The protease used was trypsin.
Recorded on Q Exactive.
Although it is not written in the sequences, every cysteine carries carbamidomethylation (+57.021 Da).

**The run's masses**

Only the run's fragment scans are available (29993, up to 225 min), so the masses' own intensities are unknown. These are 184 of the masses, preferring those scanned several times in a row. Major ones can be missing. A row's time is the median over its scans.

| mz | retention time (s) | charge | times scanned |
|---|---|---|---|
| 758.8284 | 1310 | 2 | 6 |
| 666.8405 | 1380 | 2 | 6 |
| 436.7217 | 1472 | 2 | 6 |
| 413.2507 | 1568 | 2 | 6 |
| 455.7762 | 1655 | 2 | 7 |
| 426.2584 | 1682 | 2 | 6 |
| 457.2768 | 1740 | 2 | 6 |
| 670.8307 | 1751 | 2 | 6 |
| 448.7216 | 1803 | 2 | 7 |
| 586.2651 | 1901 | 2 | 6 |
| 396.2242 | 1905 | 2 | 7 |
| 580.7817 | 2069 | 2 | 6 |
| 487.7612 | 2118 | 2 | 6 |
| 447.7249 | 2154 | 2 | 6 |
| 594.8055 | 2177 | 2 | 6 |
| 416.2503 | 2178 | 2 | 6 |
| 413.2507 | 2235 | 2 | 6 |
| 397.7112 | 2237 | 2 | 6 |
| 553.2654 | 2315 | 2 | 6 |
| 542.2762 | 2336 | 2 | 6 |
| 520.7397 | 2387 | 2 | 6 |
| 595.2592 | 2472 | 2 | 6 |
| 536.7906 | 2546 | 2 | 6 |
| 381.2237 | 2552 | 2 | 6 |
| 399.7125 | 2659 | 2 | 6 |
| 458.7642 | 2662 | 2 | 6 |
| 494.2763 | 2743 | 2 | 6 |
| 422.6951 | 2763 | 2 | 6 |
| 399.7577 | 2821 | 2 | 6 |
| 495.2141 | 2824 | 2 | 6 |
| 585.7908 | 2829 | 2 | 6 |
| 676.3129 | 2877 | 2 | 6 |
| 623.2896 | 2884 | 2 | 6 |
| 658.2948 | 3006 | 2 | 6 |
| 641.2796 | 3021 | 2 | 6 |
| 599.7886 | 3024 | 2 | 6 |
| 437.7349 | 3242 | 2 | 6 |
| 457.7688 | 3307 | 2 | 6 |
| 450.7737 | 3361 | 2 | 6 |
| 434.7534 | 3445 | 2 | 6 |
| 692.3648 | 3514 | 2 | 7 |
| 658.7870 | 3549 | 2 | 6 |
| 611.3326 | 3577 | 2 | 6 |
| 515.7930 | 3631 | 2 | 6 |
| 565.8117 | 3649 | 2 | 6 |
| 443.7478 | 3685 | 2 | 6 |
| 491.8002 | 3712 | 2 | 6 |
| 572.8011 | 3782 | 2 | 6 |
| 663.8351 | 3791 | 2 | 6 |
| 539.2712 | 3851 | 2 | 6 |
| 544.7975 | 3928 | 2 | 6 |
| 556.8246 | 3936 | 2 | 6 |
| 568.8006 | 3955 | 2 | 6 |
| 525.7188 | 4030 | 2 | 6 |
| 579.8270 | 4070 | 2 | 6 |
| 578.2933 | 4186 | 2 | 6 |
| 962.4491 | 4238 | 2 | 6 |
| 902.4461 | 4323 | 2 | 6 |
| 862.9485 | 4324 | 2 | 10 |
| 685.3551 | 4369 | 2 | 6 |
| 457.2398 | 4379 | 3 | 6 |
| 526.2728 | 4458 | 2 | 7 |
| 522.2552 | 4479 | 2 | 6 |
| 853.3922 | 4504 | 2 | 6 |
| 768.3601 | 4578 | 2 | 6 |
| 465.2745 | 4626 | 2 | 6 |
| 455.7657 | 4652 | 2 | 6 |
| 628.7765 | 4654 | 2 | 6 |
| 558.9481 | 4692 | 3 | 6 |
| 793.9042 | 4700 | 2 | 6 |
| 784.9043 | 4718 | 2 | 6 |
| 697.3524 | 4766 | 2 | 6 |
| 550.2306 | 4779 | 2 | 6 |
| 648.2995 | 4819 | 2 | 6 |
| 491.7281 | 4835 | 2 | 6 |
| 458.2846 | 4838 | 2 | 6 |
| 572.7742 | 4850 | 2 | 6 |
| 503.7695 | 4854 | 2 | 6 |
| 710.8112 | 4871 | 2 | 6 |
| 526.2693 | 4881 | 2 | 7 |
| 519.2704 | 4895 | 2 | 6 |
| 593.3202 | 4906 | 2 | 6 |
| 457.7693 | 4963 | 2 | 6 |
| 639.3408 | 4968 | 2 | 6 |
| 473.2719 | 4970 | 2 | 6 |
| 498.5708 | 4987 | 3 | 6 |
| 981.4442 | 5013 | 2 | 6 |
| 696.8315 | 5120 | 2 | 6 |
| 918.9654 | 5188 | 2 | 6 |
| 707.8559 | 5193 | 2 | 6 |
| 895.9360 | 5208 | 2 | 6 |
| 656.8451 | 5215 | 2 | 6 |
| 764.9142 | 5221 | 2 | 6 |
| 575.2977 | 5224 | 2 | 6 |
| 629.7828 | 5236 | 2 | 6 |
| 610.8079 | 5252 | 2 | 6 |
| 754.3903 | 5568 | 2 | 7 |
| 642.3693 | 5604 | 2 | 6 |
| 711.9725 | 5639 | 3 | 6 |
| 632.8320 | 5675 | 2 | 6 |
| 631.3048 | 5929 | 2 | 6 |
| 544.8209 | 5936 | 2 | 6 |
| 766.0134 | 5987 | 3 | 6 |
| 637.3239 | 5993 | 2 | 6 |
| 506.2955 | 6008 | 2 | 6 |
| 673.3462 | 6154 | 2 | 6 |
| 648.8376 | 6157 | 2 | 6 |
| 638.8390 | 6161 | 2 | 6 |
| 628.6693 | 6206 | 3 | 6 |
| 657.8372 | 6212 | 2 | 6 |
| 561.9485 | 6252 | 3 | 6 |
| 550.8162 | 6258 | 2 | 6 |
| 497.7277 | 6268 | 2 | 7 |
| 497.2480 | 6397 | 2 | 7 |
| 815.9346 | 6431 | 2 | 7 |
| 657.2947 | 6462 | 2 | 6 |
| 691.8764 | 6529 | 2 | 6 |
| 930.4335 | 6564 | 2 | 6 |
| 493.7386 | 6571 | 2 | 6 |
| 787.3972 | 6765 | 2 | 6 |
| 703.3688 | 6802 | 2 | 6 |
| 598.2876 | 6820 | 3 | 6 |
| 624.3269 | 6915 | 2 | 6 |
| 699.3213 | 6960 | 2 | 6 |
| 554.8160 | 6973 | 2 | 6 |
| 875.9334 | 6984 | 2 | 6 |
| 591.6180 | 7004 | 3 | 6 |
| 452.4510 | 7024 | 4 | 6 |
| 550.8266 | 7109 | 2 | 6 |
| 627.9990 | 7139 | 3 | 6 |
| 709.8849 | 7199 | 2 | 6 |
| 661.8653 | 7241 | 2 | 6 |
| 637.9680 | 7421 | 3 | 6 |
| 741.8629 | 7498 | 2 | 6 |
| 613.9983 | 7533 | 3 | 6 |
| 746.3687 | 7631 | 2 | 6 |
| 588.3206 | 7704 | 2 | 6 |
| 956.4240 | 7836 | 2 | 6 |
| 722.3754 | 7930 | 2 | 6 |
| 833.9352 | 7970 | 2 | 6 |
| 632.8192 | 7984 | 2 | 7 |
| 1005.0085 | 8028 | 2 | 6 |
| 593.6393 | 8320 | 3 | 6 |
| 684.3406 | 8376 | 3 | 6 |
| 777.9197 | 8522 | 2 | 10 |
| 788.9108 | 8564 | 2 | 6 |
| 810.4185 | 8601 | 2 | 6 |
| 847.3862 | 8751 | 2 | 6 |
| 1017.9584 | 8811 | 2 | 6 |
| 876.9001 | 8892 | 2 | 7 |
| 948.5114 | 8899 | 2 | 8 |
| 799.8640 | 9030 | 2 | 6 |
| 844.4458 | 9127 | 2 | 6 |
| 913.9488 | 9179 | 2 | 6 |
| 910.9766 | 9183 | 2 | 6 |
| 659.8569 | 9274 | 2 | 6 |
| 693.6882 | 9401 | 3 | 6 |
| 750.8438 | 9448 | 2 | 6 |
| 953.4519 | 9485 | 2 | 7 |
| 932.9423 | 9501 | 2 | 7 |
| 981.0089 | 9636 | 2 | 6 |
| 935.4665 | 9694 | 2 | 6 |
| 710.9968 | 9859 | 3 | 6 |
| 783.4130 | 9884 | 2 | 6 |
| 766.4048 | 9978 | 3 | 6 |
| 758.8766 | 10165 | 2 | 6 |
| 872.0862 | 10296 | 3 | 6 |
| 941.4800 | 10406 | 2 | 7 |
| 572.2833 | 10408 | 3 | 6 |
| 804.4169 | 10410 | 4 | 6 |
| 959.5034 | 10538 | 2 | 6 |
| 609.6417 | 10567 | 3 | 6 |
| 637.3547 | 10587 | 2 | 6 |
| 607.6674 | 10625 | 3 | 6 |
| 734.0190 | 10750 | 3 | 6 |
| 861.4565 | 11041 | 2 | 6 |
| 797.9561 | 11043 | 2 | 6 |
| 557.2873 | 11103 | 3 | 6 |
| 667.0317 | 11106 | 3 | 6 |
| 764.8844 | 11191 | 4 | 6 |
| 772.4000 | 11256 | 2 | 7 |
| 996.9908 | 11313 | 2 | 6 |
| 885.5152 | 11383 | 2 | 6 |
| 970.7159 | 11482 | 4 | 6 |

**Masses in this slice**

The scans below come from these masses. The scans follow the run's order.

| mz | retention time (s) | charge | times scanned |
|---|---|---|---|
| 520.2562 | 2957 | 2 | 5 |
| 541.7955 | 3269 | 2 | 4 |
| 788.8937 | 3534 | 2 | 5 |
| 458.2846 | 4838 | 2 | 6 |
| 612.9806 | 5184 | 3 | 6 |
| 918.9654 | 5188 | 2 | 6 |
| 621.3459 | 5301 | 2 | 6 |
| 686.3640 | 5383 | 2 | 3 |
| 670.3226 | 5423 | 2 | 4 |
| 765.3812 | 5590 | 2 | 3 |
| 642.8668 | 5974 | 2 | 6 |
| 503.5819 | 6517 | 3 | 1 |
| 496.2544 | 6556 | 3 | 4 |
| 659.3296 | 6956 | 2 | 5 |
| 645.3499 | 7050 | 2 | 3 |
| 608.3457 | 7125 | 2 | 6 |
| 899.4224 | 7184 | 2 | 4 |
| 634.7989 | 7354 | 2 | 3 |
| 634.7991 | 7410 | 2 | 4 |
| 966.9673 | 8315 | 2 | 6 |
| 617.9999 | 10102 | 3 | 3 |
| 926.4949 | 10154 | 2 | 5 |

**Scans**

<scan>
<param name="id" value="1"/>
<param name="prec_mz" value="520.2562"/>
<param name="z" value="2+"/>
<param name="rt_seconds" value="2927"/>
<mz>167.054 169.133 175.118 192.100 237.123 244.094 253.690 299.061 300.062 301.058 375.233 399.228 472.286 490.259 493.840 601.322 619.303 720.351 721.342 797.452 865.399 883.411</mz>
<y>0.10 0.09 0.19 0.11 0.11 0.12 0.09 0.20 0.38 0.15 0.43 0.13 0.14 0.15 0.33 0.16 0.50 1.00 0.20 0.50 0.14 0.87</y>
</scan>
Match: GVYTEDSIR
Reliability: confident
Labelled peaks: 175.118 -> y1; 237.123 -> y4-NH3 2+; 375.233 -> y3; 490.259 -> y4; 619.303 -> y5; 720.351 -> y6; 865.399 -> b8; 883.411 -> y7

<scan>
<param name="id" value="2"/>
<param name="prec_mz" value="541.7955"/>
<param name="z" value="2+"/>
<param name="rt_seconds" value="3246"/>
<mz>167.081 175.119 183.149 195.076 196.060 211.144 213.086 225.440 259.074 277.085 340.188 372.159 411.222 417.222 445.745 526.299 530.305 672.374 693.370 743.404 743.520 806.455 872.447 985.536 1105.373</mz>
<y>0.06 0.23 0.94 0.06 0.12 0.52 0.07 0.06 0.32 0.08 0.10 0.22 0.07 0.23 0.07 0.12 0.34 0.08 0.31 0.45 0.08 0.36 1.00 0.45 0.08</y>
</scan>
Match: PLEAEPGTIR
Reliability: confident
Labelled peaks: 175.119 -> y1; 183.149 -> a2; 211.144 -> b2; 340.188 -> b3; 411.222 -> b4; 526.299 -> y5-NH3; 672.374 -> y6; 743.404 -> y7; 872.447 -> y8; 985.536 -> y9

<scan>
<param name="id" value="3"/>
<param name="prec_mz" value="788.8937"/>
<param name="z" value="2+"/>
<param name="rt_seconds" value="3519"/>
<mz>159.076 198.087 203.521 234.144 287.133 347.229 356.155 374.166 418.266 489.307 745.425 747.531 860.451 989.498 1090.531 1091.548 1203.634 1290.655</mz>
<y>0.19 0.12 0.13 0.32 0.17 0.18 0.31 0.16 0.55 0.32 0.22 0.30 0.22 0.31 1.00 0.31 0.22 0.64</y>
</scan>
Match: SAQSLTEDQQAALSK
Reliability: confident
Labelled peaks: 159.076 -> b2; 234.144 -> y2; 287.133 -> b3; 347.229 -> y3; 356.155 -> b4-H2O; 374.166 -> b4; 418.266 -> y4; 489.307 -> y5; 745.425 -> y7; 860.451 -> y8; 989.498 -> y9; 1090.531 -> y10; 1203.634 -> y11; 1290.655 -> y12

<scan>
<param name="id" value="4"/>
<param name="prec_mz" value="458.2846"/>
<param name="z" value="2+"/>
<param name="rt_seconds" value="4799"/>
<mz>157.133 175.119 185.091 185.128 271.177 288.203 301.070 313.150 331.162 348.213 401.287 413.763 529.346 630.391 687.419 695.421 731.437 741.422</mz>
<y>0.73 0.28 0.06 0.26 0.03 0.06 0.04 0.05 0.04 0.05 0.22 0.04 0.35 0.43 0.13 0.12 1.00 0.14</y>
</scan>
Match: ALTTQLIR
Reliability: confident
Labelled peaks: 157.133 -> a2; 175.119 -> y1; 185.128 -> b2; 271.177 -> y2-NH3; 288.203 -> y2; 313.150 -> int. TTQ-H2O; 331.162 -> int. TTQ; 401.287 -> y3; 413.763 -> y7-H2O 2+; 529.346 -> y4; 630.391 -> y5; 731.437 -> y6

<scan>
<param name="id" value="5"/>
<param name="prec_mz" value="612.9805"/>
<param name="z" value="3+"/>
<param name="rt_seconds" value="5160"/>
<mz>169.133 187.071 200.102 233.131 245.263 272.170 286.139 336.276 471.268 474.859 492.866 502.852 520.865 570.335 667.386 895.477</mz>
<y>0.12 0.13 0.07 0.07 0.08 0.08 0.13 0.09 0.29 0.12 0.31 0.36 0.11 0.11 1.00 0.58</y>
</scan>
Match: GEVLSEQAQPMPVGAAPR
Reliability: fairly confident
Labelled peaks: 187.071 -> b2; 200.102 -> int. QA; 272.170 -> y2; 286.139 -> b3; 471.268 -> y5; 570.335 -> y6; 667.386 -> y7; 895.477 -> y9

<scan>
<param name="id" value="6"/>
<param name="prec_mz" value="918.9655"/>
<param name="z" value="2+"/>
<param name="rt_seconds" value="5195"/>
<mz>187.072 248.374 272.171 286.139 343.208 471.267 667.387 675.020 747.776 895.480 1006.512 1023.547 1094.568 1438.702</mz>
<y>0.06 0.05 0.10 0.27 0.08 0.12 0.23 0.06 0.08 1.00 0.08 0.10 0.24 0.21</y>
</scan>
Same neutral mass as scan 5, in a different charge state. Recurring here: that scan's b2, b3, y2, y5, y7 and y9.
Match: GEVLSEQAQPMPVGAAPR
Reliability: confident
Labelled peaks: 187.072 -> b2; 272.171 -> y2; 286.139 -> b3; 343.208 -> y3; 471.267 -> y5; 667.387 -> y7; 895.480 -> y9; 1006.512 -> y10-NH3; 1023.547 -> y10; 1094.568 -> y11; 1438.702 -> y14

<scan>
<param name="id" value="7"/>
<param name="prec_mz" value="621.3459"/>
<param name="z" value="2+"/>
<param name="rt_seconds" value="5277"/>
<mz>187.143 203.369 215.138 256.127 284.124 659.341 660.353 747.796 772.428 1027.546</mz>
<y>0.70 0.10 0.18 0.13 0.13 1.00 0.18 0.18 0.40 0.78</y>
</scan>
Match: TIGPTLGAENIR
Reliability: fairly confident
Labelled peaks: 187.143 -> a2; 215.138 -> b2; 256.127 -> int. GPT; 659.341 -> y6; 772.428 -> y7; 1027.546 -> y10

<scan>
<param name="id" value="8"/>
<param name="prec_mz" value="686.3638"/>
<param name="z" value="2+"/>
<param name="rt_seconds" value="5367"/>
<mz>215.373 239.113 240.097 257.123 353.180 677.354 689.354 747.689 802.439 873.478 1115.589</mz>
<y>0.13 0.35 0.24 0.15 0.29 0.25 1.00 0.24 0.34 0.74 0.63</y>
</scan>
Match: QQLEALGGSAELR
Reliability: fairly confident
Labelled peaks: 239.113 -> b2-H2O; 240.097 -> b2-NH3; 257.123 -> b2; 353.180 -> b3-NH3; 677.354 -> parent-H2O 2+; 689.354 -> y7; 802.439 -> y8; 873.478 -> y9

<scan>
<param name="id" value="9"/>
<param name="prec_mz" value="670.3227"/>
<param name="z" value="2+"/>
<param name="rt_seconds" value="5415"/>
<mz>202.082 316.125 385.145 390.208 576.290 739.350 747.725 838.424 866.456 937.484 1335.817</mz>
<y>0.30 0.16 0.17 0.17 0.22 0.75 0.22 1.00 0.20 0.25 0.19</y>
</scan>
Match: SNNSVVYWGTGR
Reliability: confident
Labelled peaks: 202.082 -> b2; 316.125 -> b3; 385.145 -> b4-H2O; 390.208 -> y4; 576.290 -> y5; 739.350 -> y6; 838.424 -> y7; 937.484 -> y8

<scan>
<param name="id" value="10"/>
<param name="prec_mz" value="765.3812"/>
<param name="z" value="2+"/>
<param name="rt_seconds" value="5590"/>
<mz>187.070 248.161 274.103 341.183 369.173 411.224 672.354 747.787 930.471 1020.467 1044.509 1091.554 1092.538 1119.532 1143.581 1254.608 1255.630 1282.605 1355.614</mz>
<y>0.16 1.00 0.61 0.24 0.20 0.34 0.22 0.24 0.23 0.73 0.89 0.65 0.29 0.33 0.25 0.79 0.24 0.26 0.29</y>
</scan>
Match: no reliable match

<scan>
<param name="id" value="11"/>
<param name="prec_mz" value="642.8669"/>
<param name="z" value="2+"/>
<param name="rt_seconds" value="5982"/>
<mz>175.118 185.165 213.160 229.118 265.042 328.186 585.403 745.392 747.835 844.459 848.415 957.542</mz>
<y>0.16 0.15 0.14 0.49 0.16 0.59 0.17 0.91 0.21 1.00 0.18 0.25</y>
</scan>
Match: LDVLVNNAGITR
Reliability: fairly confident
Labelled peaks: 175.118 -> y1; 185.165 -> int. VL-CO; 213.160 -> int. VL; 229.118 -> b2; 328.186 -> b3; 745.392 -> y7; 844.459 -> y8; 957.542 -> y9

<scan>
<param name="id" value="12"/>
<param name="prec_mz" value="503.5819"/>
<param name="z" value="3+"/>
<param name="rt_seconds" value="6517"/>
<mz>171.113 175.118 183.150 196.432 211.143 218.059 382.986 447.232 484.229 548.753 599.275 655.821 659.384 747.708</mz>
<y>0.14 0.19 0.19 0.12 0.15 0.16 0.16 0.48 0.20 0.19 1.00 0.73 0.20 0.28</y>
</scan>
Match: TPLTEAVAAADSQGR with a sodium ion in place of a proton (+21.982 Da); the site is not settled
Reliability: tentative
Labelled peaks: 171.113 -> a2; 175.118 -> y1; 183.150 -> int. PL-CO; 211.143 -> int. PL; 447.232 -> y4; 484.229 -> y10 2+; 548.753 -> y11 2+; 599.275 -> y12 2+; 655.821 -> y13 2+

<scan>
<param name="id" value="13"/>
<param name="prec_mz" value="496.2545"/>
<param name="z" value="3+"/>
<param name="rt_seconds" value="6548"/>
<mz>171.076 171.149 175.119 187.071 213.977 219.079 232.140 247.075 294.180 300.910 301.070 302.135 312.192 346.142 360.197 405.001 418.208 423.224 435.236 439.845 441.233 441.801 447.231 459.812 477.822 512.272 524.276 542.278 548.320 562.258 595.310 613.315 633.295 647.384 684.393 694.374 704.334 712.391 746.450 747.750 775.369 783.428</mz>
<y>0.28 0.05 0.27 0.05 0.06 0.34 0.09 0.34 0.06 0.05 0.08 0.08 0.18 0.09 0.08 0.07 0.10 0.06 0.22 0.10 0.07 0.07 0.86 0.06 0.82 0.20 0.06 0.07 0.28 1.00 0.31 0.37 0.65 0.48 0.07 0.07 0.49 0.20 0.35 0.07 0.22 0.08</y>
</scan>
Match: TPLTEAVAAADSQGR
Reliability: confident
Labelled peaks: 175.119 -> y1; 187.071 -> int. AD; 232.140 -> y2; 294.180 -> b3-H2O; 302.135 -> int. TEA; 312.192 -> b3; 360.197 -> y3; 441.233 -> int. PLTE; 447.231 -> y4; 512.272 -> int. PLTEA; 524.276 -> b5-H2O; 542.278 -> b5; 562.258 -> y5; 595.310 -> b6-H2O; 613.315 -> b6; 633.295 -> y6; 684.393 -> a7; 694.374 -> b7-H2O; 704.334 -> y7; 712.391 -> b7; 775.369 -> y8; 783.428 -> b8

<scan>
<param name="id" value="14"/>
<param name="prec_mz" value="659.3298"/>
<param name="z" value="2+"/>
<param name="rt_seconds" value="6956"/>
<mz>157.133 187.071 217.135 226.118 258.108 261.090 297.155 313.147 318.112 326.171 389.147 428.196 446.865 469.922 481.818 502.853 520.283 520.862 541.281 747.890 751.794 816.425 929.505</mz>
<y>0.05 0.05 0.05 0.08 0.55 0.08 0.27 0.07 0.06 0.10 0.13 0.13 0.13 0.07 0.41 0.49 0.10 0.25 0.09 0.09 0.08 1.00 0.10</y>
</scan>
Match: AGEMLPQAMLEK
Reliability: fairly confident
Labelled peaks: 187.071 -> int. GE; 226.118 -> int. PQ; 258.108 -> b3; 261.090 -> int. EM; 297.155 -> int. PQA; 318.112 -> int. GEM; 389.147 -> b4; 428.196 -> int. PQAM; 520.283 -> y4; 541.281 -> int. PQAML; 816.425 -> y7; 929.505 -> y8

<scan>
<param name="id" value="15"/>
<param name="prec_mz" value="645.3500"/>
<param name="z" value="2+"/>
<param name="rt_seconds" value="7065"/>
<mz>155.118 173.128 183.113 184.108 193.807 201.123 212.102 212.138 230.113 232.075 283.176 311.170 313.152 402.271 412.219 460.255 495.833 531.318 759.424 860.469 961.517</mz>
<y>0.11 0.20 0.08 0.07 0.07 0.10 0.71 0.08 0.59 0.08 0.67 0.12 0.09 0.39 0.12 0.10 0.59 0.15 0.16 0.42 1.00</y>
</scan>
Match: AGTVTTDLEAAIK
Reliability: confident
Labelled peaks: 173.128 -> int. TV-CO; 183.113 -> int. TV-H2O; 201.123 -> int. TV; 212.102 -> b3-H2O; 230.113 -> b3; 311.170 -> b4-H2O; 402.271 -> y4; 412.219 -> b5-H2O; 531.318 -> y5; 759.424 -> y7; 860.469 -> y8; 961.517 -> y9

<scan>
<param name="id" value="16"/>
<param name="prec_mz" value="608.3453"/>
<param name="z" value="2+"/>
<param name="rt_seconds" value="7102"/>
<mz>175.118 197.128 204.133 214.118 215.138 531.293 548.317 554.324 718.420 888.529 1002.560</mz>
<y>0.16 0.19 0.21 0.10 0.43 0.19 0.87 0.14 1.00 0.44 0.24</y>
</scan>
Match: AAANGLGIPLYR
Reliability: tentative
Lower-ranked matches: AAANGLGLPLYR, doubtful
Mass alone cannot separate the I and L versions.
Labelled peaks under the best match: 175.118 -> y1; 214.118 -> b3; 531.293 -> y4-NH3; 548.317 -> y4; 718.420 -> y6; 888.529 -> y8; 1002.560 -> y9

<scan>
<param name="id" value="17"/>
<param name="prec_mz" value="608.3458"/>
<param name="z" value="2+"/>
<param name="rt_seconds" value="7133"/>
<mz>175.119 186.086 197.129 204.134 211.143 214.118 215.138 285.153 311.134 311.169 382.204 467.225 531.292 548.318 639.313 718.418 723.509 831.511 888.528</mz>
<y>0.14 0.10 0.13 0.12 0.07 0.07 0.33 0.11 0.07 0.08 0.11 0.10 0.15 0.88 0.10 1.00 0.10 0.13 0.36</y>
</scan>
Match: AAANGLGIPLYR
Reliability: tentative
Lower-ranked matches: AAANGLGLPLYR, tentative
Mass alone cannot separate the I and L versions.
Labelled peaks under the best match: 175.119 -> y1; 186.086 -> int. AN; 211.143 -> int. IP; 214.118 -> b3; 285.153 -> int. NGL; 311.134 -> b4-NH3; 531.292 -> y4-NH3; 548.318 -> y4; 718.418 -> y6; 831.511 -> y7; 888.528 -> y8

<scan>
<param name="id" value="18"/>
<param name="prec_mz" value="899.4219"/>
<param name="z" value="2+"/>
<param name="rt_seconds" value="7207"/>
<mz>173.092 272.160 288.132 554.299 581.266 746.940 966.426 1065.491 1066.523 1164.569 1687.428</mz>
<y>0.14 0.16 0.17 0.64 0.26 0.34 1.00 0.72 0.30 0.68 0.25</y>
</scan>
Match: GDGVGTFVVGVNDDQYR
Reliability: fairly confident
Labelled peaks: 581.266 -> y4; 966.426 -> y8; 1065.491 -> y9; 1164.569 -> y10

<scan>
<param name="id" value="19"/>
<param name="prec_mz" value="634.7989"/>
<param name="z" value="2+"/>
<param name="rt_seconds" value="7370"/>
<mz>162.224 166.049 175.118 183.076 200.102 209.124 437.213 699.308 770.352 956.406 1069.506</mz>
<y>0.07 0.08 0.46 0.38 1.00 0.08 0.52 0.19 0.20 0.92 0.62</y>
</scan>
Match: unassigned

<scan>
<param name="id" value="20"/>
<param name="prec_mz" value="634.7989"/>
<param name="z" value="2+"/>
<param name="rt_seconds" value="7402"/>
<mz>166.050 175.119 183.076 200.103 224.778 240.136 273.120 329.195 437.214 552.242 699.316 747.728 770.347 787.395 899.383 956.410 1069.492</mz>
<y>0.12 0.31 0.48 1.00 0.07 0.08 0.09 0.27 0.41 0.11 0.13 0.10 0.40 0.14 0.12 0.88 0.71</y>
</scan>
Match: AQLGEGFD(me)FDR
Reliability: doubtful
Lower-ranked matches: AQLGE(me)GFDFDR, doubtful
The site of the modification is ambiguous.
Labelled peaks under the best match: 175.119 -> y1; 183.076 -> b2-NH3; 200.103 -> b2; 273.120 -> y2-NH3; 437.214 -> y3; 770.347 -> y6; 899.383 -> y7; 956.410 -> y8; 1069.492 -> y9

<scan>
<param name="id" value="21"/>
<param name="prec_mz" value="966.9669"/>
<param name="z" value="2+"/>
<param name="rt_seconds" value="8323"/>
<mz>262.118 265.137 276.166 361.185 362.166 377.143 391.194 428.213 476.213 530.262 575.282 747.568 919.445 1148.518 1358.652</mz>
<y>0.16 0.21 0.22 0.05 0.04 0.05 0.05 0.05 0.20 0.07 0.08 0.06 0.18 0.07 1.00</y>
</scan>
Match: VDFNVPLNDAGAITDDTR
Reliability: fairly confident
Labelled peaks: 262.118 -> int. FN; 276.166 -> y2; 361.185 -> int. FNV; 377.143 -> int. DFN; 391.194 -> y3; 476.213 -> b4; 575.282 -> b5; 919.445 -> y9; 1148.518 -> y11; 1358.652 -> y13

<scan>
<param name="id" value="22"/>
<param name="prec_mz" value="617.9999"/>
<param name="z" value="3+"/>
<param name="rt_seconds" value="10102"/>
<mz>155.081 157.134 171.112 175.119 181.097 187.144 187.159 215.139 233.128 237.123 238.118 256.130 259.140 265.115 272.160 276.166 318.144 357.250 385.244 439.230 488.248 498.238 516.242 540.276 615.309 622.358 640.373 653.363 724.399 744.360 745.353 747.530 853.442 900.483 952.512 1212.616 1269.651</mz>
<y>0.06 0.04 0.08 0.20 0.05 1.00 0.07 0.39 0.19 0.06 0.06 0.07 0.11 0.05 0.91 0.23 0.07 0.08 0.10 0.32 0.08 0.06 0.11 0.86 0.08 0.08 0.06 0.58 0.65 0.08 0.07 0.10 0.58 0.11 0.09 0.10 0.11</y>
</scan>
Match: TLGLPTGPYVEALTYTR
Reliability: confident
Labelled peaks: 155.081 -> int. GP; 171.112 -> int. LG; 175.119 -> y1; 187.144 -> a2; 215.139 -> b2; 238.118 -> int. PTG-H2O; 256.130 -> int. PTG; 259.140 -> y2-NH3; 272.160 -> b3; 276.166 -> y2; 318.144 -> int. GPY; 357.250 -> a4; 385.244 -> b4; 439.230 -> y3; 516.242 -> int. PTGPY; 540.276 -> y4; 615.309 -> int. PTGPYV; 622.358 -> b7-H2O; 653.363 -> y5; 724.399 -> y6; 853.442 -> y7; 900.483 -> b9; 952.512 -> y8; 1212.616 -> y10; 1269.651 -> y11

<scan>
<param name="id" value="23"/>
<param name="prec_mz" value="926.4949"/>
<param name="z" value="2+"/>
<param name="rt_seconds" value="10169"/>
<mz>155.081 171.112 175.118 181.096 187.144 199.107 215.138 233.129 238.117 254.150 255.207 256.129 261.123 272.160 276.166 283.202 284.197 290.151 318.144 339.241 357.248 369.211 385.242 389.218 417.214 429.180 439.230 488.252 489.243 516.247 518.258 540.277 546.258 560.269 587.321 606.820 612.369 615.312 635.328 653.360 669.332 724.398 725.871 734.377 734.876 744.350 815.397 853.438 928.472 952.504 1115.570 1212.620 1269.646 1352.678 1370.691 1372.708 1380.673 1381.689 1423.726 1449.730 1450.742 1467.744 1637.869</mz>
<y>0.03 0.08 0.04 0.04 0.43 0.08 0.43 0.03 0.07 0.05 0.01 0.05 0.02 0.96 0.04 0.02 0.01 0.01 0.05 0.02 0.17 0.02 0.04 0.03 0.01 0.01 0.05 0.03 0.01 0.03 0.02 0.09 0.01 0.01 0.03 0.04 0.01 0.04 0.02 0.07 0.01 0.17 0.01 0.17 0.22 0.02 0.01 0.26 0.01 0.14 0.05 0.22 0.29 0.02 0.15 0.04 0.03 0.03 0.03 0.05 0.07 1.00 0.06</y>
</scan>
The same neutral mass as scan 22, in a different charge state. Recurring here: scan 22's y3, y4, y5, y6, y7, y8, y10 and y11.
Match: TLGLPTGPYVEALTYTR
Reliability: confident
Labelled peaks: 155.081 -> int. GP; 171.112 -> int. LG; 175.118 -> y1; 181.096 -> int. PT-H2O; 187.144 -> a2; 199.107 -> int. PT; 215.138 -> b2; 233.129 -> int. PY-CO; 238.117 -> int. PTG-H2O; 254.150 -> b3-H2O; 256.129 -> int. PTG; 261.123 -> int. PY; 272.160 -> b3; 276.166 -> y2; 284.197 -> int. LGL; 318.144 -> int. GPY; 357.248 -> a4; 369.211 -> int. GLPT; 385.242 -> b4; 417.214 -> int. GPYV; 439.230 -> y3; 516.247 -> int. PTGPY; 540.277 -> y4; 560.269 -> int. PYVEA; 606.820 -> y10 2+; 615.312 -> int. PTGPYV; 635.328 -> y11 2+; 653.360 -> y5; 724.398 -> y6; 725.871 -> y13-NH3 2+; 734.377 -> y13 2+; 734.876 -> y13 2+ 13C; 853.438 -> y7; 952.504 -> y8; 1115.570 -> y9; 1212.620 -> y10; 1269.646 -> y11; 1352.678 -> y12-H2O; 1370.691 -> y12; 1449.730 -> y13-H2O; 1450.742 -> y13-H2O 13C; 1467.744 -> y13

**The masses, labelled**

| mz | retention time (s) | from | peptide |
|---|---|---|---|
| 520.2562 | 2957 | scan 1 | GVYTEDSIR |
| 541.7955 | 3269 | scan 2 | PLEAEPGTIR |
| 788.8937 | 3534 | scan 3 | SAQSLTEDQQAALSK |
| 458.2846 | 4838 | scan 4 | ALTTQLIR |
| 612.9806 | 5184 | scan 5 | GEVLSEQAQPMPVGAAPR |
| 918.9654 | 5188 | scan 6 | GEVLSEQAQPMPVGAAPR |
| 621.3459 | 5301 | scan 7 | TIGPTLGAENIR |
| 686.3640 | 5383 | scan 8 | QQLEALGGSAELR |
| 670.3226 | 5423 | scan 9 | SNNSVVYWGTGR |
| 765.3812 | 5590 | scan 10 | not assigned |
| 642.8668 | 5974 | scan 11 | LDVLVNNAGITR |
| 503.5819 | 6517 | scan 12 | TPLTEAVAAADSQGR + a sodium ion in place of a proton (+21.982 Da) (site open) (only a guess) |
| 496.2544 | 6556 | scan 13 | TPLTEAVAAADSQGR |
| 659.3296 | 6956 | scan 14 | AGEMLPQAMLEK |
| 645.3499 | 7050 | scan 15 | AGTVTTDLEAAIK |
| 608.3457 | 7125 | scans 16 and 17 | AAANGLGIPLYR (I or L uncertain) |
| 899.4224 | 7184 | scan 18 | GDGVGTFVVGVNDDQYR |
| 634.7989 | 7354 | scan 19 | not assigned |
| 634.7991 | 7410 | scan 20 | AQLGEGFD(me)FDR (only a guess) |
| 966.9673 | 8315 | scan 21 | VDFNVPLNDAGAITDDTR |
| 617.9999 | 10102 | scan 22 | TLGLPTGPYVEALTYTR |
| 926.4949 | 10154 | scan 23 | TLGLPTGPYVEALTYTR |